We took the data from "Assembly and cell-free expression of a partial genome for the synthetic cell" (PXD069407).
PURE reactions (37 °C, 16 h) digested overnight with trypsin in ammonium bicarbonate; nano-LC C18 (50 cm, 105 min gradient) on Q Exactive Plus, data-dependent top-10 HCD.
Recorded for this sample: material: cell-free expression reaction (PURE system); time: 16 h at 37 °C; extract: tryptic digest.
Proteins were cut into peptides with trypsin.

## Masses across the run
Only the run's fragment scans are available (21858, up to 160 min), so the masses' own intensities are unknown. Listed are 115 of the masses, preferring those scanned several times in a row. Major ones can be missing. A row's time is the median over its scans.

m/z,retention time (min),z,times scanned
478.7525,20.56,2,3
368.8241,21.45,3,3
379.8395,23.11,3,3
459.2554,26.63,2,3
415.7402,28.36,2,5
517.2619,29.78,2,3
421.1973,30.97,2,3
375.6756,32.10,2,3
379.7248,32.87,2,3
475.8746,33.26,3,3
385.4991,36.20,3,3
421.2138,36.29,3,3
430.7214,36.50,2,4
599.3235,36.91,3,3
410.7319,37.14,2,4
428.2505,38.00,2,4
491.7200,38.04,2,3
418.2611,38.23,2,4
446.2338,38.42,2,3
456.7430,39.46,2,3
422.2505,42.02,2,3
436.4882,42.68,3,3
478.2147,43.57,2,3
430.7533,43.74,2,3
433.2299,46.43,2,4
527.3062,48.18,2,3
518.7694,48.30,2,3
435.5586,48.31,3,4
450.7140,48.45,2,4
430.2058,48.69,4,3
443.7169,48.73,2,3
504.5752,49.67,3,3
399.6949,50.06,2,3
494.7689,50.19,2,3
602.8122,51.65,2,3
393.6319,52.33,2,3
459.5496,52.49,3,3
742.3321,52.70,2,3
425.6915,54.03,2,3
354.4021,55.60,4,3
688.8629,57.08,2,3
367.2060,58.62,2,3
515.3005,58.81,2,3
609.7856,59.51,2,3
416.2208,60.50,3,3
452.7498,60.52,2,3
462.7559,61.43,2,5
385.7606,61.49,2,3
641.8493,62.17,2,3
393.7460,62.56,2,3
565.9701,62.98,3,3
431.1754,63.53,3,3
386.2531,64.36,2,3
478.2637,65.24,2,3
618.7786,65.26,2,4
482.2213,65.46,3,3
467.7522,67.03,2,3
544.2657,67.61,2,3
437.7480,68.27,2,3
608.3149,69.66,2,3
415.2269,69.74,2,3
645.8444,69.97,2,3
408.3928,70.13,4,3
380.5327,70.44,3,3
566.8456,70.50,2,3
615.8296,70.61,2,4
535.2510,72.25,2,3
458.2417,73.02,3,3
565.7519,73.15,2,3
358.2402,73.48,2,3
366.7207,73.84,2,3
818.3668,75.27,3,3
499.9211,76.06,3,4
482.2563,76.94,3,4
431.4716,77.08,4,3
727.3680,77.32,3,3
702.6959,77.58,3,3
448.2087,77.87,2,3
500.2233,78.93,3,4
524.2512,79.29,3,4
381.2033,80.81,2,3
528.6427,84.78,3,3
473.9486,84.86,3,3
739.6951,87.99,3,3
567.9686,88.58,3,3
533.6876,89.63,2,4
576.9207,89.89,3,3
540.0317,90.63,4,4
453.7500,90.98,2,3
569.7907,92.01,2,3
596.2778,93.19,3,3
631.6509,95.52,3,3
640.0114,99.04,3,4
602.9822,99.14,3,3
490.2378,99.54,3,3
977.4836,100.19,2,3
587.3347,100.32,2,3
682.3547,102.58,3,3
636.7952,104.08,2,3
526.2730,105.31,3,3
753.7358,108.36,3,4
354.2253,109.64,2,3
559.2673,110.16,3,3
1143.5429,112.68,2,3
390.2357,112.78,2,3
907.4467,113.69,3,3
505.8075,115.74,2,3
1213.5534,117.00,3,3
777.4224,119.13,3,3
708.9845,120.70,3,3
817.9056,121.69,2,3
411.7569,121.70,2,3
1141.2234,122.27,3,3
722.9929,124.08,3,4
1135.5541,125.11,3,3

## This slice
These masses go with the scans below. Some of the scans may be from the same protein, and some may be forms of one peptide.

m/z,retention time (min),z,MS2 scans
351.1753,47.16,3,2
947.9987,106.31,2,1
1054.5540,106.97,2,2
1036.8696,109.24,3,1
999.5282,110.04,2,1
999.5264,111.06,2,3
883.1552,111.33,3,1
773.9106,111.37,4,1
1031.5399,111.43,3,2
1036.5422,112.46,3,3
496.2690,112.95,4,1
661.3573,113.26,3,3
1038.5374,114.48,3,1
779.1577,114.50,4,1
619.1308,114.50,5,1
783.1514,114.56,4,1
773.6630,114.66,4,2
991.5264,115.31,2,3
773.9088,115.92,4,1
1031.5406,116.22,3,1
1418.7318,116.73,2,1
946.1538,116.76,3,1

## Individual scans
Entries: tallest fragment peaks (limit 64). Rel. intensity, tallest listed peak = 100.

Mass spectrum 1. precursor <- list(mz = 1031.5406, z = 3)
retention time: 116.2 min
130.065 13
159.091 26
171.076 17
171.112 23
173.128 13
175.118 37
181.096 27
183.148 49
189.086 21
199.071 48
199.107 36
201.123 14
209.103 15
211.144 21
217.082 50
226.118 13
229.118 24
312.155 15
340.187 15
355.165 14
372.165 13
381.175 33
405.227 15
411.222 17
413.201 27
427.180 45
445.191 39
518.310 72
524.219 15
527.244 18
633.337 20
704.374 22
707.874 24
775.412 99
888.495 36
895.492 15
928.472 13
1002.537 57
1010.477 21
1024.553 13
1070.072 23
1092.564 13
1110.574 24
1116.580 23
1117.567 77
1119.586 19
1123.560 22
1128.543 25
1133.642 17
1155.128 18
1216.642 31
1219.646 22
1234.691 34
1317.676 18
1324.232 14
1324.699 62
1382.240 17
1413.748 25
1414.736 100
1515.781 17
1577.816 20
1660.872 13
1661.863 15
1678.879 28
Candidates:
1. ESIDPIEAVRPAWLTPTVN[Deamidated]NIAADLMVR (0.95)
Protein: Glycerol-3-phosphate acyltransferase (plsB, P0A7A7, Escherichia coli)
Peak annotations:
- y13, 1414.736
- y7, 775.412
- y10, 1117.567
- y4, 518.310
- y24++, 1324.699
- y9, 1002.537
- b2, 217.082
- internal PI-CO, 183.148
- b2-H2O, 199.071
- b4-H2O, 427.180
- b4, 445.191
- y1, 175.118
- y8, 888.495
- internal TP, 199.107
- y11, 1216.642
- b15, 1678.879
- internal TP-H2O, 181.096
- internal SIDP, 413.201
- immonium W, 159.091
- y13++, 707.874
- internal ID, 229.118
- b10, 1110.574
- internal AV, 171.112
- y19++, 1070.072
- y6, 704.374
- y22++, 1219.646
- a2, 189.086
- internal PI, 211.144
- y5, 633.337
- b14, 1577.816
- y12, 1317.676
- y21++, 1155.128
- internal PTVN[Deamidated]N, 527.244
- y14, 1515.781
- internal PIEA, 411.222
- y25++, 1382.240
- internal PIE, 340.187
- b3-H2O, 312.155
- y3, 405.227
- b15-NH3, 1661.863
- internal SI, 201.123
- b15-H2O, 1660.872
- internal SI-CO, 173.128
- b10-H2O, 1092.564

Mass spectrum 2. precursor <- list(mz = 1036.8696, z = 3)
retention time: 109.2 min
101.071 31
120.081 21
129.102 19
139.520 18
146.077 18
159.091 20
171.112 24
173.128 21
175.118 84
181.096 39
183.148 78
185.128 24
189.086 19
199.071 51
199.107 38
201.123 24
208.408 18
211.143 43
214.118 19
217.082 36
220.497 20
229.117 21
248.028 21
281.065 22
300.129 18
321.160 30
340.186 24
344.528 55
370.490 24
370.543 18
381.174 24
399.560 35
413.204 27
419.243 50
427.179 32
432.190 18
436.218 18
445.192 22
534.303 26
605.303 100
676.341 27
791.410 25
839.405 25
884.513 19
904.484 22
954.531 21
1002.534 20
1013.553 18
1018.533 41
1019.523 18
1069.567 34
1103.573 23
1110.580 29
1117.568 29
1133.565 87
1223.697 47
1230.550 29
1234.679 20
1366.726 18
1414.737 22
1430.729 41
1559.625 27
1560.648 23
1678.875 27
Compared with scan 1, this peptide measures about 15.99 Da heavier. Recurring here: that scan's b2, b4, b10, b15 and y1. Moved by the same mass: scan 1's y4 to 534.303, y7 to 791.410, y8 to 904.484, y9 to 1018.533, y10 to 1133.565.
Candidates:
1. ESIDPIEAVRPAWLTPTVN[Deamidated]NIAADLM[Oxidation]VR (0.75)
2. ESIDPIEAVRPAWLTPTVNN[Deamidated]IAADLM[Oxidation]VR (0.15)
Protein: Glycerol-3-phosphate acyltransferase (plsB, P0A7A7, Escherichia coli)
Peak annotations for the leading candidate:
- y10, 1133.565
- y1, 175.118
- b2-H2O, 199.071
- y9, 1018.533
- y13, 1430.729
- b2, 217.082
- y19-NH3++, 1069.567
- b4-H2O, 427.179
- b10, 1110.580
- b15, 1678.875
- internal SIDP, 413.204
- y4, 534.303
- y7, 791.410
- internal PIE, 340.186
- b4, 445.192
- y8, 904.484
- y9-CH4SO, 954.531
- immonium W, 159.091
- a2, 189.086
- y13-CH4SO, 1366.726

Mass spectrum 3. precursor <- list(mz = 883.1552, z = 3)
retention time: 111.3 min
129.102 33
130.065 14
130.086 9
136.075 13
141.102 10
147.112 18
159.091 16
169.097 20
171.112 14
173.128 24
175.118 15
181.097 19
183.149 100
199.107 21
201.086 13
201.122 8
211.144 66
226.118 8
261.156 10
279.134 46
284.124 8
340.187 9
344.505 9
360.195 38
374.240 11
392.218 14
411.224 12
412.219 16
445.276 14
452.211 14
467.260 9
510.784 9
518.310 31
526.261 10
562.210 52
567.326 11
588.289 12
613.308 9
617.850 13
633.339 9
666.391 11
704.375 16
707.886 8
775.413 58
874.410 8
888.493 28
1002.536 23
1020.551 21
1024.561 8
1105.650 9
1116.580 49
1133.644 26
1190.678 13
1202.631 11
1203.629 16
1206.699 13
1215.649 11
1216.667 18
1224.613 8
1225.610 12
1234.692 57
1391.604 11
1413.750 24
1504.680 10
Against scan 1, this peptide measures about 445.16 Da lighter. Shared peaks include that scan's y1, y4, y5, y6, y7, y8 and y9.
Candidates:
1. PIEAVRPAWLTPTVNNIAADLMVR (0.99)
Protein: Glycerol-3-phosphate acyltransferase (plsB, P0A7A7, Escherichia coli)
Peak annotations:
- a2, 183.149
- b2, 211.144
- y7, 775.413
- b11, 1234.692
- y10, 1116.580
- y4, 518.310
- y8, 888.493
- b10, 1133.644
- y13, 1413.750
- internal TV-CO, 173.128
- y9, 1002.536
- b9, 1020.551
- internal TP, 199.107
- internal PA, 169.097
- internal TP-H2O, 181.097
- y6, 704.375
- immonium W, 159.091
- internal PTVN, 412.219
- y1, 175.118
- internal AV, 171.112
- b11++, 617.850
- a11, 1206.699
- internal EA, 201.086
- b4, 411.224
- b6, 666.391
- y11, 1215.649
- b10++, 567.326
- internal PA-CO, 141.102
- internal PTVNN, 526.261
- y5, 633.339
- b9++, 510.784
- b3, 340.187
- a10, 1105.650
- internal TV, 201.122

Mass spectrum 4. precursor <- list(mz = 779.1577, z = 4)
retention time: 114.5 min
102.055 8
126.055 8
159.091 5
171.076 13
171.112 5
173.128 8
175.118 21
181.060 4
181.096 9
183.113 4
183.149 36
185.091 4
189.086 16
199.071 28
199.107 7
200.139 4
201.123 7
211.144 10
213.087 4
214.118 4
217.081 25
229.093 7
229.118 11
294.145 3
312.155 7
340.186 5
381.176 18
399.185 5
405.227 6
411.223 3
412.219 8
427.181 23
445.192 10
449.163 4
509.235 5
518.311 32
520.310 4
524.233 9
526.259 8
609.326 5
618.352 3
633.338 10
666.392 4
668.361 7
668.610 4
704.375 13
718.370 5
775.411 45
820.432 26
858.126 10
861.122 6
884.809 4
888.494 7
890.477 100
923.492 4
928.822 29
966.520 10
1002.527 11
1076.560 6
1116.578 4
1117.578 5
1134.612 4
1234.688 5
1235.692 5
Compared with scan 1, this peptide measures about 21.00 Da heavier. Shared peaks include that scan's b4, y1, y3, y4, y5, y6, y7 and y8.
Candidates:
1. ESIDPIEAVRPAWLTPTVNNIAADLMVR and a sodium ion in place of a proton (+21.982 Da), position not fixed by the fragments (0.90)
Protein: Glycerol-3-phosphate acyltransferase (plsB, P0A7A7, Escherichia coli)
Peak annotations:
- y24+++, 890.477
- y7, 775.411
- internal PI-CO, 183.149
- y4, 518.311
- y25+++, 928.822
- b2-H2O, 199.071
- y22+++, 820.432
- b2, 217.081
- b4-H2O, 427.181
- y1, 175.118
- a2, 189.086
- y6, 704.375
- internal ID, 229.118
- y26+++, 966.520
- internal PI, 211.144
- b4, 445.192
- y5, 633.338
- y23+++, 858.126
- internal TP-H2O, 181.096
- b5-H2O, 524.233
- internal PTVNN, 526.259
- internal PTVN, 412.219
- internal SI-CO, 173.128
- a1, 102.055
- internal SI, 201.123
- internal TP, 199.107
- b3-H2O, 312.155
- internal NN, 229.093
- y8, 888.494
- y3, 405.227
- immonium W, 159.091
- internal AV, 171.112
- y10 iso1, 1117.578
- y10, 1116.578
- internal DP-CO, 185.091
- internal SI-H2O, 183.113
- internal VN, 214.118
- internal DP, 213.087

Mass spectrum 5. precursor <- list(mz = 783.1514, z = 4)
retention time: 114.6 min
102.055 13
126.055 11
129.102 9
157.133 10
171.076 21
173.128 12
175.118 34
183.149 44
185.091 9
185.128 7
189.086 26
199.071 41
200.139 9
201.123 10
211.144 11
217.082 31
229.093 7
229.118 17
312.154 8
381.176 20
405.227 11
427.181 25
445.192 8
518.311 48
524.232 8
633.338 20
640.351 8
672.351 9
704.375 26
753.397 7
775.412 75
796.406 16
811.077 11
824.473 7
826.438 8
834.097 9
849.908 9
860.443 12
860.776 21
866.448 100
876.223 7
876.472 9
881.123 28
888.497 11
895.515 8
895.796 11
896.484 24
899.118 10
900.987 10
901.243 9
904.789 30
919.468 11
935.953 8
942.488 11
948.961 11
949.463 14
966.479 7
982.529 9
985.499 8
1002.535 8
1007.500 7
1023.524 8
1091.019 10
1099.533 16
Candidates: unknown

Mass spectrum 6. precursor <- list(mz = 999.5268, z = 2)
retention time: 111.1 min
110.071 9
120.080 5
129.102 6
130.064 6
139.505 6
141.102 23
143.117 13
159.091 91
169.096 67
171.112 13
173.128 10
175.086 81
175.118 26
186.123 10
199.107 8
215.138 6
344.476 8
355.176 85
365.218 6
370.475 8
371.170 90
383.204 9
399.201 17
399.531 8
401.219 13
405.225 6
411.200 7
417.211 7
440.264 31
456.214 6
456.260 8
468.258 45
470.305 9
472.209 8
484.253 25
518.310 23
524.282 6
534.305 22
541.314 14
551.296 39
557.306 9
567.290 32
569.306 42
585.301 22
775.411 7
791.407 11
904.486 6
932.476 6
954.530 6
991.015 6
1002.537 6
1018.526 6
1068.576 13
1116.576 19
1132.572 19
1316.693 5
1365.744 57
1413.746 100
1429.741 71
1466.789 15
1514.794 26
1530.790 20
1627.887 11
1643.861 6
Against scan 3, this peptide measures about 649.40 Da lighter. The peaks in common include that scan's y1, y4, y7, y9, y10 and y13. Moved by the same mass: that scan's b11 to 585.301 (b5 here).
Candidates:
1. PAW[Oxidation]LTPTVNNIAADLMVR (0.80)
2. PAWLTPTVNNIAADLM[Oxidation]VR (0.10)
3. PAWLTP[Oxidation]TVNNIAADLMVR (0.05)
Protein: Glycerol-3-phosphate acyltransferase (plsB, P0A7A7, Escherichia coli)
Peak annotations for the leading candidate:
- y13, 1413.746
- immonium W, 159.091
- b3, 371.170
- b2, 169.096
- b5-H2O, 567.290
- y1, 175.118
- y14, 1514.794
- b4, 484.253
- y4, 518.310
- a2, 141.102
- b5, 585.301
- y10, 1116.576
- internal W[Oxidation]LT-H2O, 399.201
- internal TP-CO, 171.112
- y15, 1627.887
- a5, 557.306
- a4, 456.260
- internal TP, 199.107
- internal W[Oxidation]LT, 417.211
- y7, 775.411
- internal LT, 215.138
- parent-NH3++, 991.015
- y3, 405.225
- y9, 1002.537
- y12, 1316.693

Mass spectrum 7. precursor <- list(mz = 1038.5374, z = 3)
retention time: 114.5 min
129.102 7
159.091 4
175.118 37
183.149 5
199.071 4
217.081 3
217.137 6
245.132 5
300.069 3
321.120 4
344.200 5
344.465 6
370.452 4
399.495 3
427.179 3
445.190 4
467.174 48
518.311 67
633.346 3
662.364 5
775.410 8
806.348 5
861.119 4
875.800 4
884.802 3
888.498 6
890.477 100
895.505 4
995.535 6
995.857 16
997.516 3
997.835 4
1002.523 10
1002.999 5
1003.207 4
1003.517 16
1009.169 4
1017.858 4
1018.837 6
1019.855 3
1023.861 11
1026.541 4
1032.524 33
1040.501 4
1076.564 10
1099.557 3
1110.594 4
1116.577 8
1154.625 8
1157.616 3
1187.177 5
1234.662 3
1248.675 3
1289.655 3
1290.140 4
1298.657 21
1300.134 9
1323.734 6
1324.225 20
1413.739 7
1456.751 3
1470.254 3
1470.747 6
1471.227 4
Candidates:
1. ESIDPIEAVRPAWLTPTVNNIAADLMVR plus a sodium ion in place of a proton (+21.982 Da), site not determined (0.40)
2. something unlisted (0.60)
Protein: Glycerol-3-phosphate acyltransferase (plsB, P0A7A7, Escherichia coli), if the peptide is right
Peak annotations:
- y4, 518.311
- b4, 467.174
- y1, 175.118
- parent-H2O+++, 1032.524
- b24++, 1298.657
- y24++, 1324.225
- y9, 1002.523
- y10, 1116.577
- y21++, 1154.625
- y7, 775.410
- y13, 1413.739
- b27++ iso1, 1470.747
- internal LM-CO, 217.137
- y8, 888.498
- internal LM, 245.132
- internal LMV, 344.200
- b7, 806.348
- b24-NH3++, 1290.140
- b2-H2O, 199.071
- y20-NH3++, 1110.594
- immonium W, 159.091
- b2, 217.081
- b24-H2O++, 1289.655
- y10-NH3, 1099.557
- y5, 633.346
- b27++, 1470.254

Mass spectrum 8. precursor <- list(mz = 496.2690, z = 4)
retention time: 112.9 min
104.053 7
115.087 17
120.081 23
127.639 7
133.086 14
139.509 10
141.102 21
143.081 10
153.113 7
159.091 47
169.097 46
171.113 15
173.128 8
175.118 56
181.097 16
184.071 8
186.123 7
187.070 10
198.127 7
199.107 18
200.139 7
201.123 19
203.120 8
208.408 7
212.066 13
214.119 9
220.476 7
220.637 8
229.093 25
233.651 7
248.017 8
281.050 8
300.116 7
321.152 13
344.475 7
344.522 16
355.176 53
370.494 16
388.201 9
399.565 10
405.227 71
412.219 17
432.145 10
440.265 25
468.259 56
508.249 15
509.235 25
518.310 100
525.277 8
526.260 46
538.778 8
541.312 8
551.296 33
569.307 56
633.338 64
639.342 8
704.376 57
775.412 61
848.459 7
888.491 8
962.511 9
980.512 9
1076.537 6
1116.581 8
Against scan 3, this peptide measures about 665.40 Da lighter. Recurring here: scan 3's y1, y4, y5, y6, y7, y8 and y10. Shifted by that mass: that scan's b10 to 468.259 (b4 here), b11 to 569.307 (b5 here).
Candidates:
1. PAWLTPTVNNIAADLMVR (0.99)
Protein: Glycerol-3-phosphate acyltransferase (plsB, P0A7A7, Escherichia coli)
Peak annotations:
- y4, 518.310
- y3, 405.227
- y5, 633.338
- y7, 775.412
- y6, 704.376
- y1, 175.118
- b5, 569.307
- b4, 468.259
- b3, 355.176
- immonium W, 159.091
- b2, 169.097
- internal PTVNN, 526.260
- b5-H2O, 551.296
- internal NN, 229.093
- a4, 440.265
- a2, 141.102
- internal TV, 201.123
- internal TP, 199.107
- internal PTVN, 412.219
- internal AA-CO, 115.087
- internal TP-H2O, 181.097
- internal TP-CO, 171.113
- internal AA, 143.081
- internal AD, 187.070
- y3-NH3, 388.201
- internal VN, 214.119
- b9-H2O, 962.511
- b9, 980.512
- internal TV-CO, 173.128
- a5, 541.312
- internal PTVNNI, 639.342
- y8, 888.491
- y10, 1116.581
- y3++, 203.120
- internal VN-CO, 186.123
- immonium M, 104.053
- b8-H2O, 848.459

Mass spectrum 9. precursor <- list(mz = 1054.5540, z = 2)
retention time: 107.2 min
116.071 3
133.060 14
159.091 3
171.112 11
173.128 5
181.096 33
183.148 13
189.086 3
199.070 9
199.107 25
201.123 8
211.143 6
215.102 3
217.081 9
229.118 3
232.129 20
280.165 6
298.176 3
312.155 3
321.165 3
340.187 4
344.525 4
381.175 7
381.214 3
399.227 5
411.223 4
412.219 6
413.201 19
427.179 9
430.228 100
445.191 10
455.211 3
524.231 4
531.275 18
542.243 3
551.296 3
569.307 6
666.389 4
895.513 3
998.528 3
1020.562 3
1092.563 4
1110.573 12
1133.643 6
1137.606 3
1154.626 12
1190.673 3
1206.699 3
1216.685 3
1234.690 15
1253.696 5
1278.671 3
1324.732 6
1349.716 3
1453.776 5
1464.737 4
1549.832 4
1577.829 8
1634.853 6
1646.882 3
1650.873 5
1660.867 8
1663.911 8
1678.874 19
Relative to scan 1, this peptide measures about 984.51 Da lighter. The peaks in common include scan 1's b2, b4, b10, b14 and b15. Moved by the same mass: scan 1's y10 to 133.060 (y1 here), y11 to 232.129 (y2 here), y13 to 430.228 (y4 here), y14 to 531.275 (y5 here).
Candidates:
1. ESIDPIEAVRPAWLTPTVN (0.99)
Protein: Glycerol-3-phosphate acyltransferase (plsB, P0A7A7, Escherichia coli)
Peak annotations:
- y4, 430.228
- internal TP-H2O, 181.096
- internal TP, 199.107
- y2, 232.129
- b15, 1678.874
- y4-NH3, 413.201
- y5, 531.275
- y1, 133.060
- internal PI-CO, 183.148
- b10, 1110.573
- y10, 1154.626
- internal AV, 171.112
- b4, 445.191
- b4-H2O, 427.179
- b2-H2O, 199.070
- b2, 217.081
- y15, 1663.911
- b15-H2O, 1660.867
- internal SI, 201.123
- b14, 1577.829
- y10-NH3++, 569.307
- y12, 1324.732
- y4-H2O, 412.219
- internal PTV-H2O, 280.165
- internal PI, 211.143
- a15, 1650.873
- internal SI-CO, 173.128
- y13, 1453.776
- y11, 1253.696
- internal PIEA, 411.223
- internal PIE, 340.187
- b10-H2O, 1092.563
- y14-NH3, 1549.832
- internal PIEAVR, 666.389
- b13, 1464.737
- b5-H2O, 524.231
- y2-NH3, 215.102
- internal ID, 229.118
- b3-H2O, 312.155
- internal PTV, 298.176
- a2, 189.086
- internal DPIE, 455.211
- immonium W, 159.091
- b5, 542.243
- y9, 998.528
- y10-NH3, 1137.606
- b12, 1278.671
- y15-NH3, 1646.882

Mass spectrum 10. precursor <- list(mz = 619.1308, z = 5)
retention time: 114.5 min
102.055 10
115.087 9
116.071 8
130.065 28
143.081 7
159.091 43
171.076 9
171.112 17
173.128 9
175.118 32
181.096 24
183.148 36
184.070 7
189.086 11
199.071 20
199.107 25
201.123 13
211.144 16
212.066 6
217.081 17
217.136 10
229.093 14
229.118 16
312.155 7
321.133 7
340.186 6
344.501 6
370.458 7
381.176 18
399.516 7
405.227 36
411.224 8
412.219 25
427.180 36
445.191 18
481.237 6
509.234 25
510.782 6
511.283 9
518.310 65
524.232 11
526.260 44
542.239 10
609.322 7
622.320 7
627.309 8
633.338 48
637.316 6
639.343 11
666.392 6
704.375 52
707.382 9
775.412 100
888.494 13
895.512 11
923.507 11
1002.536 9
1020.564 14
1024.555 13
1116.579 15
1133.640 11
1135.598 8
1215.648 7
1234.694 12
Relative to scan 1, this peptide measures about 0.98 Da lighter. The peaks in common include that scan's y1, y3, y4, y5, y6, y7, y8 and y9. Shifted by that mass, divided by the ion's charge: that scan's y10 to 1116.579, y11 to 1215.648, y13++ to 707.382.
Candidates:
1. ESIDPIEAVRPAWLTPTVNNIAADLMVR (0.99)
Protein: Glycerol-3-phosphate acyltransferase (plsB, P0A7A7, Escherichia coli)
Peak annotations:
- y7, 775.412
- y4, 518.310
- y6, 704.375
- y5, 633.338
- internal PTVNN, 526.260
- immonium W, 159.091
- b4-H2O, 427.180
- internal PI-CO, 183.148
- y3, 405.227
- y1, 175.118
- internal TP, 199.107
- internal PTVN, 412.219
- internal TP-H2O, 181.096
- b2-H2O, 199.071
- b4, 445.191
- b2, 217.081
- internal AV, 171.112
- internal PI, 211.144
- internal ID, 229.118
- y10, 1116.579
- internal NN, 229.093
- y8, 888.494
- internal SI, 201.123
- internal PTVNNI, 639.343
- a2, 189.086
- b5-H2O, 524.232
- b5, 542.239
- a1, 102.055
- y9, 1002.536
- internal AA-CO, 115.087
- internal SI-CO, 173.128
- y13++, 707.382
- internal PIEA, 411.224
- y11, 1215.648
- internal AA, 143.081
- b3-H2O, 312.155
- b6-H2O, 637.316
- internal PIE, 340.186
- internal PIEAVR, 666.392

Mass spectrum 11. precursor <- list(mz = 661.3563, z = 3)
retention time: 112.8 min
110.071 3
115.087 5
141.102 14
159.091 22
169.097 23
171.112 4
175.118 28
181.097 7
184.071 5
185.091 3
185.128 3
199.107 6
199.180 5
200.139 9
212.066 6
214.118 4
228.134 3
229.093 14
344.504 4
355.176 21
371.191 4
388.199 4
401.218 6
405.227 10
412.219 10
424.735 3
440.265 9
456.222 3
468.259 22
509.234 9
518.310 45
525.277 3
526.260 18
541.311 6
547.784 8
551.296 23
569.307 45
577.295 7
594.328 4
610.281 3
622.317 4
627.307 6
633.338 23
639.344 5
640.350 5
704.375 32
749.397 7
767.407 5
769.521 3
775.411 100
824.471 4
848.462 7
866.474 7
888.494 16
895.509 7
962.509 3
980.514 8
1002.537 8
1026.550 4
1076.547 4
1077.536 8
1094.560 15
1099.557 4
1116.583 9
Same neutral mass as scan 8, in a different charge state and at about the same time. Recurring here: scan 8's y1, y3, y4, y5, y6, y7, y8 and y10.
Candidates:
1. PAWLTPTVNNIAADLMVR (0.99)
Protein: Glycerol-3-phosphate acyltransferase (plsB, P0A7A7, Escherichia coli)
Peak annotations:
- y7, 775.411
- y4, 518.310
- b5, 569.307
- y6, 704.375
- y1, 175.118
- b5-H2O, 551.296
- b2, 169.097
- y5, 633.338
- b4, 468.259
- immonium W, 159.091
- b3, 355.176
- internal PTVNN, 526.260
- y8, 888.494
- b10, 1094.560
- a2, 141.102
- internal NN, 229.093
- internal PTVN, 412.219
- y3, 405.227
- internal NI-CO, 200.139
- a4, 440.265
- y10, 1116.583
- y9, 1002.537
- b9, 980.514
- b10-NH3, 1077.536
- b7-H2O, 749.397
- b8, 866.474
- internal TP-H2O, 181.097
- b8-H2O, 848.462
- internal TP, 199.107
- a5, 541.311
- internal WLT, 401.218
- b7, 767.407
- internal PTVNNI, 639.344
- y3-NH3, 388.199
- internal VN, 214.118
- internal TP-CO, 171.112
- internal IAAD, 371.191
- b10-H2O, 1076.547
- y10-NH3, 1099.557
- internal NI, 228.134
- b9-H2O, 962.509
- internal IA, 185.128

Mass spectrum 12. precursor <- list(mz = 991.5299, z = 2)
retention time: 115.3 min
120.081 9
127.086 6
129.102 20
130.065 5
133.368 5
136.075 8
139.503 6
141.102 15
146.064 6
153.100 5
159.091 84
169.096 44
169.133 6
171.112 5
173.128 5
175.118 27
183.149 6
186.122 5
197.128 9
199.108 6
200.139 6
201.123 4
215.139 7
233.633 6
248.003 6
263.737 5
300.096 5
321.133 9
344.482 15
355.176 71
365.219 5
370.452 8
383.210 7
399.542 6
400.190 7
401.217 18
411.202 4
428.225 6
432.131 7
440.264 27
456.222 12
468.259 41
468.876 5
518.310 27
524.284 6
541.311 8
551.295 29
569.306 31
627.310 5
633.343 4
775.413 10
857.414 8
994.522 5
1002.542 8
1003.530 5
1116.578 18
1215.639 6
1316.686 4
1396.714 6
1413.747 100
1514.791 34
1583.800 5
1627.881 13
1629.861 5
Same neutral mass as scan 8, in a different charge state, but 2 min later. Shared peaks include that scan's b3, b4, b5, y1, y4, y5, y7 and y10.
Candidates:
1. PAWLTPTVNNIAADLMVR (0.99)
Protein: Glycerol-3-phosphate acyltransferase (plsB, P0A7A7, Escherichia coli)
Peak annotations:
- y13, 1413.747
- immonium W, 159.091
- b3, 355.176
- b2, 169.096
- b4, 468.259
- y14, 1514.791
- b5, 569.306
- b5-H2O, 551.295
- a4, 440.264
- y4, 518.310
- y1, 175.118
- internal WLT, 401.217
- y10, 1116.578
- a2, 141.102
- y15, 1627.881
- y7, 775.413
- internal LT-H2O, 197.128
- a5, 541.311
- y9, 1002.542
- internal LT, 215.139
- y13-NH3, 1396.714
- y11, 1215.639
- internal TP, 199.108
- internal TP-CO, 171.112
- internal TV-CO, 173.128
- y12, 1316.686
- y5, 633.343
- internal TV, 201.123

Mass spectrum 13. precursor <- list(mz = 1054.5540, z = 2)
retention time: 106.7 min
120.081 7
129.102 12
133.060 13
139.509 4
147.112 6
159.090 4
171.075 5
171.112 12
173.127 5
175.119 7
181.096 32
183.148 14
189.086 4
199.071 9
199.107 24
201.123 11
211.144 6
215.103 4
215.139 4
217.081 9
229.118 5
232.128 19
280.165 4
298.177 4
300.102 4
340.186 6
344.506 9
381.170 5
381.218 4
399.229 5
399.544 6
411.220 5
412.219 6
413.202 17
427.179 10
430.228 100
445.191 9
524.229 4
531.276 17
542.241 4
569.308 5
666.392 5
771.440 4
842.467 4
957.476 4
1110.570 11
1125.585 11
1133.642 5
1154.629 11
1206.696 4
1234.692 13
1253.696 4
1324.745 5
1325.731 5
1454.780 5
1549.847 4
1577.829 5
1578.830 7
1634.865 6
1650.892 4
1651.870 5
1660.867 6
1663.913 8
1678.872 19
Same precursor as scan 9. Shared peaks include that scan's y1, y2, y4, y5, y10, y11, y12 and y15.
Candidates:
1. ESIDPIEAVRPAWLTPTVN (0.99)
Protein: Glycerol-3-phosphate acyltransferase (plsB, P0A7A7, Escherichia coli)
Peak annotations:
- y4, 430.228
- internal TP-H2O, 181.096
- internal TP, 199.107
- y2, 232.128
- b15, 1678.872
- y4-NH3, 413.202
- y5, 531.276
- internal PI-CO, 183.148
- y1, 133.060
- internal AV, 171.112
- b10, 1110.570
- y10, 1154.629
- internal SI, 201.123
- b4-H2O, 427.179
- b4, 445.191
- b2, 217.081
- b2-H2O, 199.071
- y15, 1663.913
- b14 iso1, 1578.830
- y4-H2O, 412.219
- b15-H2O, 1660.867
- internal PI, 211.144
- internal PIE, 340.186
- y10-NH3++, 569.308
- b14, 1577.829
- internal PIEAVR, 666.392
- internal ID, 229.118
- y12, 1324.745
- internal SI-CO, 173.127
- internal PIEA, 411.220
- internal PTV-H2O, 280.165
- y11, 1253.696
- b5-H2O, 524.229
- y14-NH3, 1549.847
- internal LT, 215.139
- internal PTV, 298.177
- b5, 542.241
- a2, 189.086
- immonium W, 159.090
- y2-NH3, 215.103

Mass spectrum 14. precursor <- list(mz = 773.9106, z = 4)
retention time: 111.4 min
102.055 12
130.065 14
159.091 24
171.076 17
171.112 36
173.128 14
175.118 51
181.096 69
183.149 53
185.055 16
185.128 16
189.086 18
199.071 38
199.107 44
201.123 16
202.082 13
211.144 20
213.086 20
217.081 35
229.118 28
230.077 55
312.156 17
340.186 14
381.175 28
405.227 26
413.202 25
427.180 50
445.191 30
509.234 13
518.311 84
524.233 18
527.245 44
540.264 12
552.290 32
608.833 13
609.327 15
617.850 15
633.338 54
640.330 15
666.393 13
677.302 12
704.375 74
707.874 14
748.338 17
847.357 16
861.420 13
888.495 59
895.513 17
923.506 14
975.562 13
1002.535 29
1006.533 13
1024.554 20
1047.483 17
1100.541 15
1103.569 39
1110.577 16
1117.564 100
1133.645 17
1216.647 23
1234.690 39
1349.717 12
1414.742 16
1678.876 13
Same neutral mass as scan 1, at another charge, but 5 min earlier. Recurring here: that scan's y4, y5, y6, y8, y9, y10, y13 and y13++.
Candidates:
1. ESIDPIEAVRPAWLTPTVN[Deamidated]NIAADLMVR (0.65)
2. ESIDPIEAVRPAWLTPTVNN[Deamidated]IAADLMVR (0.20)
Protein: Glycerol-3-phosphate acyltransferase (plsB, P0A7A7, Escherichia coli)
Peak annotations for the leading candidate:
- y10, 1117.564
- y4, 518.311
- y6, 704.375
- internal TP-H2O, 181.096
- y8, 888.495
- internal N[Deamidated]N, 230.077
- y5, 633.338
- internal PI-CO, 183.149
- y1, 175.118
- b4-H2O, 427.180
- internal PTVN[Deamidated]N, 527.245
- internal TP, 199.107
- b2-H2O, 199.071
- internal AV, 171.112
- b2, 217.081
- b4, 445.191
- y9, 1002.535
- internal ID, 229.118
- y3, 405.227
- internal SIDP, 413.202
- immonium W, 159.091
- internal PI, 211.144
- internal DP, 213.086
- b5-H2O, 524.233
- a2, 189.086
- b3-H2O, 312.156
- internal SI, 201.123
- internal IA, 185.128
- y13, 1414.742
- b10, 1110.577
- internal PTVN[Deamidated]NI, 640.330
- y10-NH3, 1100.541
- y13++, 707.874
- internal PIE, 340.186
- internal SI-CO, 173.128
- b15, 1678.876
- internal N[Deamidated]N-CO, 202.082
- internal PIEAVR, 666.393
- a1, 102.055

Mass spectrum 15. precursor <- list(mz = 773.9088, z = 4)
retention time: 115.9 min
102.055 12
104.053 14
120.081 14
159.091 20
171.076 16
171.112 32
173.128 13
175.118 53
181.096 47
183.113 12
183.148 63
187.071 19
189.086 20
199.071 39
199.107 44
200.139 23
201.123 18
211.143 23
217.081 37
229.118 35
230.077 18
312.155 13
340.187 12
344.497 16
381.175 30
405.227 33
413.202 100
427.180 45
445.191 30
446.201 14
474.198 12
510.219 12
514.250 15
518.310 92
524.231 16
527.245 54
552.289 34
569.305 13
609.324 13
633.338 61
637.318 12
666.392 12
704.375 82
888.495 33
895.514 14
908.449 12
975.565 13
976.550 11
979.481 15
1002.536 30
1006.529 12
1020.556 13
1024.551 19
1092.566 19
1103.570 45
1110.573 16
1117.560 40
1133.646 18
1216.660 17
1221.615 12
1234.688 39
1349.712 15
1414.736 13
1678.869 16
The same neutral mass as scan 1, in a different charge state and at about the same time. Shared peaks include that scan's y3, y4, y5, y6, y8, y9, y10 and y13.
Candidates:
1. ESIDPIEAVRPAWLTPTVN[Deamidated]NIAADLMVR (0.80)
2. ESIDPIEAVRPAWLTPTVNN[Deamidated]IAADLMVR (0.05)
Protein: Glycerol-3-phosphate acyltransferase (plsB, P0A7A7, Escherichia coli)
Peak annotations for the leading candidate:
- internal SIDP, 413.202
- y4, 518.310
- y6, 704.375
- internal PI-CO, 183.148
- y5, 633.338
- internal PTVN[Deamidated]N, 527.245
- y1, 175.118
- internal TP-H2O, 181.096
- b4-H2O, 427.180
- internal TP, 199.107
- y10, 1117.560
- b2-H2O, 199.071
- b2, 217.081
- internal ID, 229.118
- y8, 888.495
- y3, 405.227
- internal AV, 171.112
- y9, 1002.536
- b4, 445.191
- internal PI, 211.143
- immonium W, 159.091
- a2, 189.086
- b10-H2O, 1092.566
- internal AD, 187.071
- internal N[Deamidated]N, 230.077
- internal SI, 201.123
- b15, 1678.869
- b10, 1110.573
- b5-H2O, 524.231
- immonium M, 104.053
- internal PAWLT, 569.305
- y13, 1414.736
- b3-H2O, 312.155
- internal SI-CO, 173.128
- internal PIE, 340.187
- b6-H2O, 637.318
- a1, 102.055
- internal SI-H2O, 183.113
- internal PIEAVR, 666.392

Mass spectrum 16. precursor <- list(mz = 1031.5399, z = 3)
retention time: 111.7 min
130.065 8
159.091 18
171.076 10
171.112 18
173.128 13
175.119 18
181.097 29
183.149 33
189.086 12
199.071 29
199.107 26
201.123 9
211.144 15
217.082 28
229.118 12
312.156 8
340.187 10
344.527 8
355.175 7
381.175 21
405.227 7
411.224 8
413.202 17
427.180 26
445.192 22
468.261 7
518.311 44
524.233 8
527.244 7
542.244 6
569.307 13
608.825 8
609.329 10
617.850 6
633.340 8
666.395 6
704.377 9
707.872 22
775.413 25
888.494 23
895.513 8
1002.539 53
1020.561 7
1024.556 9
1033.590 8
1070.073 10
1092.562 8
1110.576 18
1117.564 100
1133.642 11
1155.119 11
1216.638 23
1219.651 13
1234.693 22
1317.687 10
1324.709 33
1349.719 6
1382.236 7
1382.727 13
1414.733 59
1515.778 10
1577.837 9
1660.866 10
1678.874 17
The same precursor as scan 1, but 5 min earlier. Recurring here: scan 1's y13, y13++, y14, y19++, y21++, y22++, y24++ and y25++.
Candidates:
1. ESIDPIEAVRPAWLTPTVN[Deamidated]NIAADLMVR (0.95)
Protein: Glycerol-3-phosphate acyltransferase (plsB, P0A7A7, Escherichia coli)
Peak annotations:
- y10, 1117.564
- y13, 1414.733
- y9, 1002.539
- y4, 518.311
- y24++, 1324.709
- internal PI-CO, 183.149
- b2-H2O, 199.071
- internal TP-H2O, 181.097
- b2, 217.082
- b4-H2O, 427.180
- internal TP, 199.107
- y7, 775.413
- y11, 1216.638
- y8, 888.494
- b4, 445.192
- y13++, 707.872
- b10, 1110.576
- internal AV, 171.112
- y1, 175.119
- immonium W, 159.091
- b15, 1678.874
- internal SIDP, 413.202
- internal PI, 211.144
- internal PAWLT, 569.307
- y22++, 1219.651
- internal SI-CO, 173.128
- y25++ iso1, 1382.727
- internal ID, 229.118
- a2, 189.086
- y21++, 1155.119
- y11++ iso1, 609.329
- internal PIE, 340.187
- y19++, 1070.073
- y12, 1317.687
- b15-H2O, 1660.866
- y14, 1515.778
- b14, 1577.837
- y6, 704.377
- internal SI, 201.123
- b3-H2O, 312.156
- b5-H2O, 524.233
- b10-H2O, 1092.562
- internal PIEA, 411.224
- y11++, 608.825
- y5, 633.340
- internal PTVN[Deamidated]N, 527.244
- internal PAWL, 468.261
- internal PAW, 355.175
- y3, 405.227
- y25++, 1382.236
- internal PIEAVR, 666.395
- b5, 542.244

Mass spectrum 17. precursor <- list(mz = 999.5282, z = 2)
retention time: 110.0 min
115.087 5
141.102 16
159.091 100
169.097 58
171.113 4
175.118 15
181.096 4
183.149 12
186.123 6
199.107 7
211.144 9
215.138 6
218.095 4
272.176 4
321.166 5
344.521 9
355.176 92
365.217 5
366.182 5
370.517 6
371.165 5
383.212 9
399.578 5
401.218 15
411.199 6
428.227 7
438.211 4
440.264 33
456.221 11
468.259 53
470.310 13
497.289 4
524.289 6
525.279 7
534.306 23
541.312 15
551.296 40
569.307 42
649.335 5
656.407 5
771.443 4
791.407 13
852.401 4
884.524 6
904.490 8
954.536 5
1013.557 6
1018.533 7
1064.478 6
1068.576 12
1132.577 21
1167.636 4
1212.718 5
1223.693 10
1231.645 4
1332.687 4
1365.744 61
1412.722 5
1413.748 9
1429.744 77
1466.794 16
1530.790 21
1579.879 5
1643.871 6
Against scan 11, the neutral mass is about 15.99 Da heavier. The peaks in common include that scan's b2, b3, b4, b5 and y1. Shifted by that mass: that scan's y4 to 534.306, y5 to 649.335, y7 to 791.407, y8 to 904.490, y9 to 1018.533.
Candidates:
1. PAWLTPTVNNIAADLM[Oxidation]VR (0.99)
Protein: Glycerol-3-phosphate acyltransferase (plsB, P0A7A7, Escherichia coli)
Peak annotations:
- immonium W, 159.091
- b3, 355.176
- y13, 1429.744
- y13-CH4SO, 1365.744
- b2, 169.097
- b4, 468.259
- b5, 569.307
- b5-H2O, 551.296
- a4, 440.264
- y4, 534.306
- y10, 1132.577
- y14, 1530.790
- a2, 141.102
- y14-CH4SO, 1466.794
- internal WLT, 401.218
- y1, 175.118
- a5, 541.312
- y4-CH4SO, 470.310
- y7, 791.407
- y10-CH4SO, 1068.576
- y8, 904.490
- internal TP, 199.107
- y9, 1018.533
- y15, 1643.871
- internal LT, 215.138
- y9-CH4SO, 954.536
- y15-CH4SO, 1579.879
- y5, 649.335
- y13-NH3, 1412.722
- y11, 1231.645
- y12, 1332.687
- internal TP-CO, 171.113
- internal TP-H2O, 181.096

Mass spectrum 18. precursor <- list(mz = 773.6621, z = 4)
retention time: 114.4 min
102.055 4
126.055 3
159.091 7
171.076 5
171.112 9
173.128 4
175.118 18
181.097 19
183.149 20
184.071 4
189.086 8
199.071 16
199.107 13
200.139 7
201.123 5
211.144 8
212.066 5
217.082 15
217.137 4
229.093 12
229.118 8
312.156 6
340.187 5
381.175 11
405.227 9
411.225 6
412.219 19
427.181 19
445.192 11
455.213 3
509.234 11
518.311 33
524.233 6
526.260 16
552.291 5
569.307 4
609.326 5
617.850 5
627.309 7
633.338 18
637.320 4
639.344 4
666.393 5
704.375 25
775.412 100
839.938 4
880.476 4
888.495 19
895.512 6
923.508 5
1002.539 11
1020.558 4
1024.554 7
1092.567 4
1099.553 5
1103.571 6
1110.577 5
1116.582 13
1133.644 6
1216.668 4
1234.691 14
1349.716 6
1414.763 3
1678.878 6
The same neutral mass as scan 10, in a different charge state and at about the same time. Shared peaks include that scan's y3, y4, y5, y6, y7, y8, y9 and y10.
Candidates:
1. ESIDPIEAVRPAWLTPTVNNIAADLMVR (0.90)
Protein: Glycerol-3-phosphate acyltransferase (plsB, P0A7A7, Escherichia coli)
Peak annotations:
- y7, 775.412
- y4, 518.311
- y6, 704.375
- internal PI-CO, 183.149
- b4-H2O, 427.181
- y8, 888.495
- internal PTVN, 412.219
- internal TP-H2O, 181.097
- y5, 633.338
- y1, 175.118
- internal PTVNN, 526.260
- b2-H2O, 199.071
- b2, 217.082
- internal TP, 199.107
- y10, 1116.582
- internal NN, 229.093
- y9, 1002.539
- b4, 445.192
- internal AV, 171.112
- y3, 405.227
- internal ID, 229.118
- internal PI, 211.144
- a2, 189.086
- immonium W, 159.091
- b5-H2O, 524.233
- internal PIEA, 411.225
- b15, 1678.878
- b3-H2O, 312.156
- y10-NH3, 1099.553
- b10, 1110.577
- internal PIEAVR, 666.393
- internal PIE, 340.187
- internal SI, 201.123
- internal SI-CO, 173.128
- b15++, 839.938
- internal PAWLT, 569.307
- b6-H2O, 637.320
- b10-H2O, 1092.567
- internal PTVNNI, 639.344
- a1, 102.055
- internal DPIE, 455.213

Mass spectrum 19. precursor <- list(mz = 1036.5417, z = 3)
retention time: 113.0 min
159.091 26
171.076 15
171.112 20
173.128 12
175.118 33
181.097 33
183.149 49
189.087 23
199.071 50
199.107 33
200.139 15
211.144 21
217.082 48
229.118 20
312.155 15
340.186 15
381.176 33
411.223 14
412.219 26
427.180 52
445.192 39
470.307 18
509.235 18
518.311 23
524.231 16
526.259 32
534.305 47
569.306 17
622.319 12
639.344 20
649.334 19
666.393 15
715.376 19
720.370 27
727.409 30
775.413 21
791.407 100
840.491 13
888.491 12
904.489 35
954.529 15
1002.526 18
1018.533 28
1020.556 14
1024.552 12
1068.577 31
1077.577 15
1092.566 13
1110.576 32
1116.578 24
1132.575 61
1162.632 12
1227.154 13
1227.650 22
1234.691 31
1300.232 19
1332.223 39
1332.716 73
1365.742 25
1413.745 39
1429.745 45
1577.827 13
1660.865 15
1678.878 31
Against scan 18, this peptide measures about 15.98 Da heavier. The peaks in common include that scan's b2, b4, b10, b15 and y1. Shifted by that mass: scan 18's y4 to 534.305, y5 to 649.334, y6 to 720.370, y7 to 791.407, y8 to 904.489.
Candidates:
1. ESIDPIEAVRPAWLTPTVNNIAADLM[Oxidation]VR (0.99)
Protein: Glycerol-3-phosphate acyltransferase (plsB, P0A7A7, Escherichia coli)
Peak annotations:
- y7, 791.407
- y24++ iso1, 1332.716
- y10, 1132.575
- b4-H2O, 427.180
- b2-H2O, 199.071
- internal PI-CO, 183.149
- b2, 217.082
- y4, 534.305
- y13, 1429.745
- b4, 445.192
- y24++, 1332.223
- y8, 904.489
- y1, 175.118
- internal TP, 199.107
- internal TP-H2O, 181.097
- b10, 1110.576
- internal PTVNN, 526.259
- b15, 1678.878
- y19-H2O++, 1068.577
- y7-CH4SO, 727.409
- y9, 1018.533
- y6, 720.370
- immonium W, 159.091
- internal PTVN, 412.219
- y13-CH4SO, 1365.742
- a2, 189.087
- y22++ iso1, 1227.650
- internal PI, 211.144
- internal AV, 171.112
- internal ID, 229.118
- internal PTVNNI, 639.344
- y5, 649.334
- y13++, 715.376
- y4-CH4SO, 470.307
- internal PAWLT, 569.306
- b5-H2O, 524.231
- y9-CH4SO, 954.529
- b15-H2O, 1660.865
- b3-H2O, 312.155
- internal PIEAVR, 666.393
- internal PIE, 340.186
- y19++, 1077.577
- internal PIEA, 411.223
- b10-H2O, 1092.566
- y22++, 1227.154
- y8-CH4SO, 840.491
- b14, 1577.827
- y21++, 1162.632

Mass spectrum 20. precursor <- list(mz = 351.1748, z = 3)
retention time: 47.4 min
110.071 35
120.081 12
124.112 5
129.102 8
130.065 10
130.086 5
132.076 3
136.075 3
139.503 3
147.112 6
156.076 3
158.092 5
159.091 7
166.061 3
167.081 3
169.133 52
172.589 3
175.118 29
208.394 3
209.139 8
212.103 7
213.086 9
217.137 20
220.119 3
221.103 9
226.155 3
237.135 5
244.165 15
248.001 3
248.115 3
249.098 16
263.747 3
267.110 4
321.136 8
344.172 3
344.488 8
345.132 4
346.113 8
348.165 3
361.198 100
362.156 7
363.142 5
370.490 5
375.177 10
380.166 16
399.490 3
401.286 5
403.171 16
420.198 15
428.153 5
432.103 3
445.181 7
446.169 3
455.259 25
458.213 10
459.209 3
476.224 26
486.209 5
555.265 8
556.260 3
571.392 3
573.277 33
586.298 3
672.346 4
Candidates:
1. NQHVPDWR (0.99)
Protein: Glycerol-3-phosphate acyltransferase (plsB, P0A7A7, Escherichia coli)
Peak annotations:
- y2, 361.198
- immonium H, 110.071
- y4, 573.277
- y1, 175.118
- y3, 476.224
- b3, 380.166
- y3-H2O, 458.213
- internal PD, 213.086
- y4-H2O, 555.265
- internal HV-CO, 209.139
- b3-H2O, 362.156
- immonium W, 159.091
- b3-NH3, 363.142
- y1-NH3, 158.092
- internal HV, 237.135
- y5, 672.346
- y2-NH3, 344.172
- y2-NH3++, 172.589

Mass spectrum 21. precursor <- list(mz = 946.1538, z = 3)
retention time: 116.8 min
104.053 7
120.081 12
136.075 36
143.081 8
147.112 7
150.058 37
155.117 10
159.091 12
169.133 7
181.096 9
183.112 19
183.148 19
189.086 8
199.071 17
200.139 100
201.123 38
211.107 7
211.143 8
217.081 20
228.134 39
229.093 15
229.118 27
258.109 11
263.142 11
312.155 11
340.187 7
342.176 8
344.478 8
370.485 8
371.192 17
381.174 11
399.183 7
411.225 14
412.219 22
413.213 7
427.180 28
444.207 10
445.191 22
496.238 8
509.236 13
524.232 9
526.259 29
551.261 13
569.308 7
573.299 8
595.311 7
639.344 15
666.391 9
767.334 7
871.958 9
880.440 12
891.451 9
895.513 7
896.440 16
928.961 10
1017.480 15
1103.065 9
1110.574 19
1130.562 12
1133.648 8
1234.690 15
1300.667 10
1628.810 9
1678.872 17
Against scan 18, this peptide measures about 255.18 Da lighter. The peaks in common include that scan's b2, b4, b10 and b15.
Candidates:
1. ESIDPIEAVRPAWLTPTVNNIAADLM (0.60)
2. something unlisted (0.40)
Protein: Glycerol-3-phosphate acyltransferase (plsB, P0A7A7, Escherichia coli), if the peptide is right
Peak annotations:
- y1, 150.058
- internal PTVNN, 526.259
- b4-H2O, 427.180
- internal PTVN, 412.219
- b4, 445.191
- b2, 217.081
- b10, 1110.574
- internal IAAD, 371.192
- b15, 1678.872
- b2-H2O, 199.071
- internal PTVNNI, 639.344
- internal PIEA, 411.225
- immonium W, 159.091
- y2, 263.142
- internal AAD, 258.109
- b3-H2O, 312.155
- internal PIEAVR, 666.391
- b5-H2O, 524.232
- internal NNI, 342.176
- a2, 189.086
- b11-H2O++, 595.311
- internal PIE, 340.187
- internal NNIA, 413.213
- immonium M, 104.053
- internal PAWLT, 569.308

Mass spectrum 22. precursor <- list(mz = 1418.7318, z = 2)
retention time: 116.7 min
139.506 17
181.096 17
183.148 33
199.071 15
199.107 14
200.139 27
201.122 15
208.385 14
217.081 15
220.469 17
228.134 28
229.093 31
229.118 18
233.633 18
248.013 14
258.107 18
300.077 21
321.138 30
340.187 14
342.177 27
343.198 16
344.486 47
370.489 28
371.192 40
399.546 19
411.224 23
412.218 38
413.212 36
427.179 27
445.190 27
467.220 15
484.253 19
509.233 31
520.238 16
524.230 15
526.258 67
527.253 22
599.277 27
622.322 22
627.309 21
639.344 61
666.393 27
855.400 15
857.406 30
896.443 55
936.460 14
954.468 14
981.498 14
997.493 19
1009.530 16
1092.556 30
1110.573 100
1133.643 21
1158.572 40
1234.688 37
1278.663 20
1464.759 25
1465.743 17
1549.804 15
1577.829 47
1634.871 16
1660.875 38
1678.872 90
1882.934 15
Against scan 10, this peptide measures about 255.17 Da lighter. Recurring here: scan 10's b2 and b4. Moved by the same mass: that scan's y7 to 520.238 (y5 here).
Candidates:
1. ESIDPIEAVRPAWLTPTVNNIAADLM (0.90)
Protein: Glycerol-3-phosphate acyltransferase (plsB, P0A7A7, Escherichia coli)
Peak annotations:
- b10, 1110.573
- b15, 1678.872
- internal PTVNN, 526.258
- internal PTVNNI, 639.344
- b14, 1577.829
- internal IAAD, 371.192
- y11, 1158.572
- internal PTVN, 412.218
- b15-H2O, 1660.875
- internal NNIA, 413.212
- b10-H2O, 1092.556
- b4-H2O, 427.179
- b4, 445.190
- internal PIEAVR, 666.393
- internal NNI, 342.177
- b13, 1464.759
- internal PIEA, 411.224
- b12, 1278.663
- internal AAD, 258.107
- y5, 520.238
- b2-H2O, 199.071
- b2, 217.081
- b8, 855.400
- b5-H2O, 524.230
- b9, 954.468
- internal PIE, 340.187
- b9-H2O, 936.460

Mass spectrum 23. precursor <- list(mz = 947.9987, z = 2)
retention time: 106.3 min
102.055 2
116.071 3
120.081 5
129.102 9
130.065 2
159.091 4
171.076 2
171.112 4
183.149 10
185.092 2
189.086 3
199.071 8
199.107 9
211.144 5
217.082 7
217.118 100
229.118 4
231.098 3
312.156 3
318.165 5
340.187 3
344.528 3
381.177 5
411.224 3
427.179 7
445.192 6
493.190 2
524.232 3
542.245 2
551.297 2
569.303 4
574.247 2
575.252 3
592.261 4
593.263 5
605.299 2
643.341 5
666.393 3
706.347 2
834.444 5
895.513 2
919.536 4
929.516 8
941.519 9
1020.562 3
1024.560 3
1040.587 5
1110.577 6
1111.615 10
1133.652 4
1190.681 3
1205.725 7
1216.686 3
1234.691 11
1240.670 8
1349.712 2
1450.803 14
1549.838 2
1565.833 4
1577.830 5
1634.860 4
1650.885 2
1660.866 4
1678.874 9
Against scan 9, the neutral mass is about 213.11 Da lighter. Shared peaks include that scan's b2, b4, b5, b10, b14 and b15. Shifted by that mass: scan 9's y4 to 217.118 (y2 here), y5 to 318.165 (y3 here), y10 to 941.519 (y8 here), y11 to 1040.587 (y9 here), y12 to 1111.615 (y10 here).
Candidates:
1. ESIDPIEAVRPAWLTPT (0.99)
Protein: Glycerol-3-phosphate acyltransferase (plsB, P0A7A7, Escherichia coli)
Peak annotations:
- y2, 217.118
- y13, 1450.803
- y10, 1111.615
- internal PI-CO, 183.149
- y2-H2O, 199.107
- b15, 1678.874
- y8, 941.519
- b2-H2O, 199.071
- y11, 1240.670
- b2, 217.082
- b4-H2O, 427.179
- b4, 445.192
- b10, 1110.577
- y3, 318.165
- b14, 1577.830
- internal PI, 211.144
- y9, 1040.587
- internal PAWLT, 569.303
- internal ID, 229.118
- b15-H2O, 1660.866
- immonium W, 159.091
- y14, 1565.833
- internal AV, 171.112
- internal PIEA, 411.224
- a2, 189.086
- b5-H2O, 524.232
- b3-H2O, 312.156
- internal PIEAVR, 666.393
- internal PIE, 340.187
- a1, 102.055
- a15, 1650.885
- a14, 1549.838
- b5, 542.245

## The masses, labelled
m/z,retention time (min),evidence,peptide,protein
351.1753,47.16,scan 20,NQHVPDWR,plsB
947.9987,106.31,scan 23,ESIDPIEAVRPAWLTPT,plsB
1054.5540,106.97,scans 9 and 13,ESIDPIEAVRPAWLTPTVN,plsB
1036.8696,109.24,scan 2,ESIDPIEAVRPAWLTPTVN[Deamidated]NIAADLM[Oxidation]VR (site uncertain),plsB
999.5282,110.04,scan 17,PAWLTPTVNNIAADLM[Oxidation]VR,plsB
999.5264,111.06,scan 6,PAW[Oxidation]LTPTVNNIAADLMVR (site uncertain),plsB
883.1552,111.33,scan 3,PIEAVRPAWLTPTVNNIAADLMVR,plsB
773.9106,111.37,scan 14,ESIDPIEAVRPAWLTPTVN[Deamidated]NIAADLMVR (site uncertain),plsB
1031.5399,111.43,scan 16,ESIDPIEAVRPAWLTPTVN[Deamidated]NIAADLMVR,plsB
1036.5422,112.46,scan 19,ESIDPIEAVRPAWLTPTVNNIAADLM[Oxidation]VR,plsB
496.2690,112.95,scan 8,PAWLTPTVNNIAADLMVR,plsB
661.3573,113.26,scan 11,PAWLTPTVNNIAADLMVR,plsB
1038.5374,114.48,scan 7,ESIDPIEAVRPAWLTPTVNNIAADLMVR + a sodium ion in place of a proton (+21.982 Da) (site open) (only a guess),"plsB, if the peptide is right"
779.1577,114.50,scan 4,"ESIDPIEAVRPAWLTPTVNNIAADLMVR, carrying a sodium ion in place of a proton (+21.982 Da) at an undetermined site",plsB
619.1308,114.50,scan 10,ESIDPIEAVRPAWLTPTVNNIAADLMVR,plsB
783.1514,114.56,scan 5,not assigned,-
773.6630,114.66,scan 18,ESIDPIEAVRPAWLTPTVNNIAADLMVR,plsB
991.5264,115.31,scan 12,PAWLTPTVNNIAADLMVR,plsB
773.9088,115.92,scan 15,ESIDPIEAVRPAWLTPTVN[Deamidated]NIAADLMVR (site uncertain),plsB
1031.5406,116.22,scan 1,ESIDPIEAVRPAWLTPTVN[Deamidated]NIAADLMVR,plsB
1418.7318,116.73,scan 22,ESIDPIEAVRPAWLTPTVNNIAADLM,plsB
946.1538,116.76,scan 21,ESIDPIEAVRPAWLTPTVNNIAADLM (uncertain),"plsB, if the peptide is right"

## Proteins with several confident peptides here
- Scans 1, 2, 3, 4, 6, 8, 9, 10, 11, 12, 13, 14, 15, 16, 17, 18, 19, 20, 22 and 23: 7 peptides of Glycerol-3-phosphate acyltransferase (plsB, P0A7A7, Escherichia coli). These scans cover residues 480-515 of its 807 residues. Scans 7 and 21 may belong here too.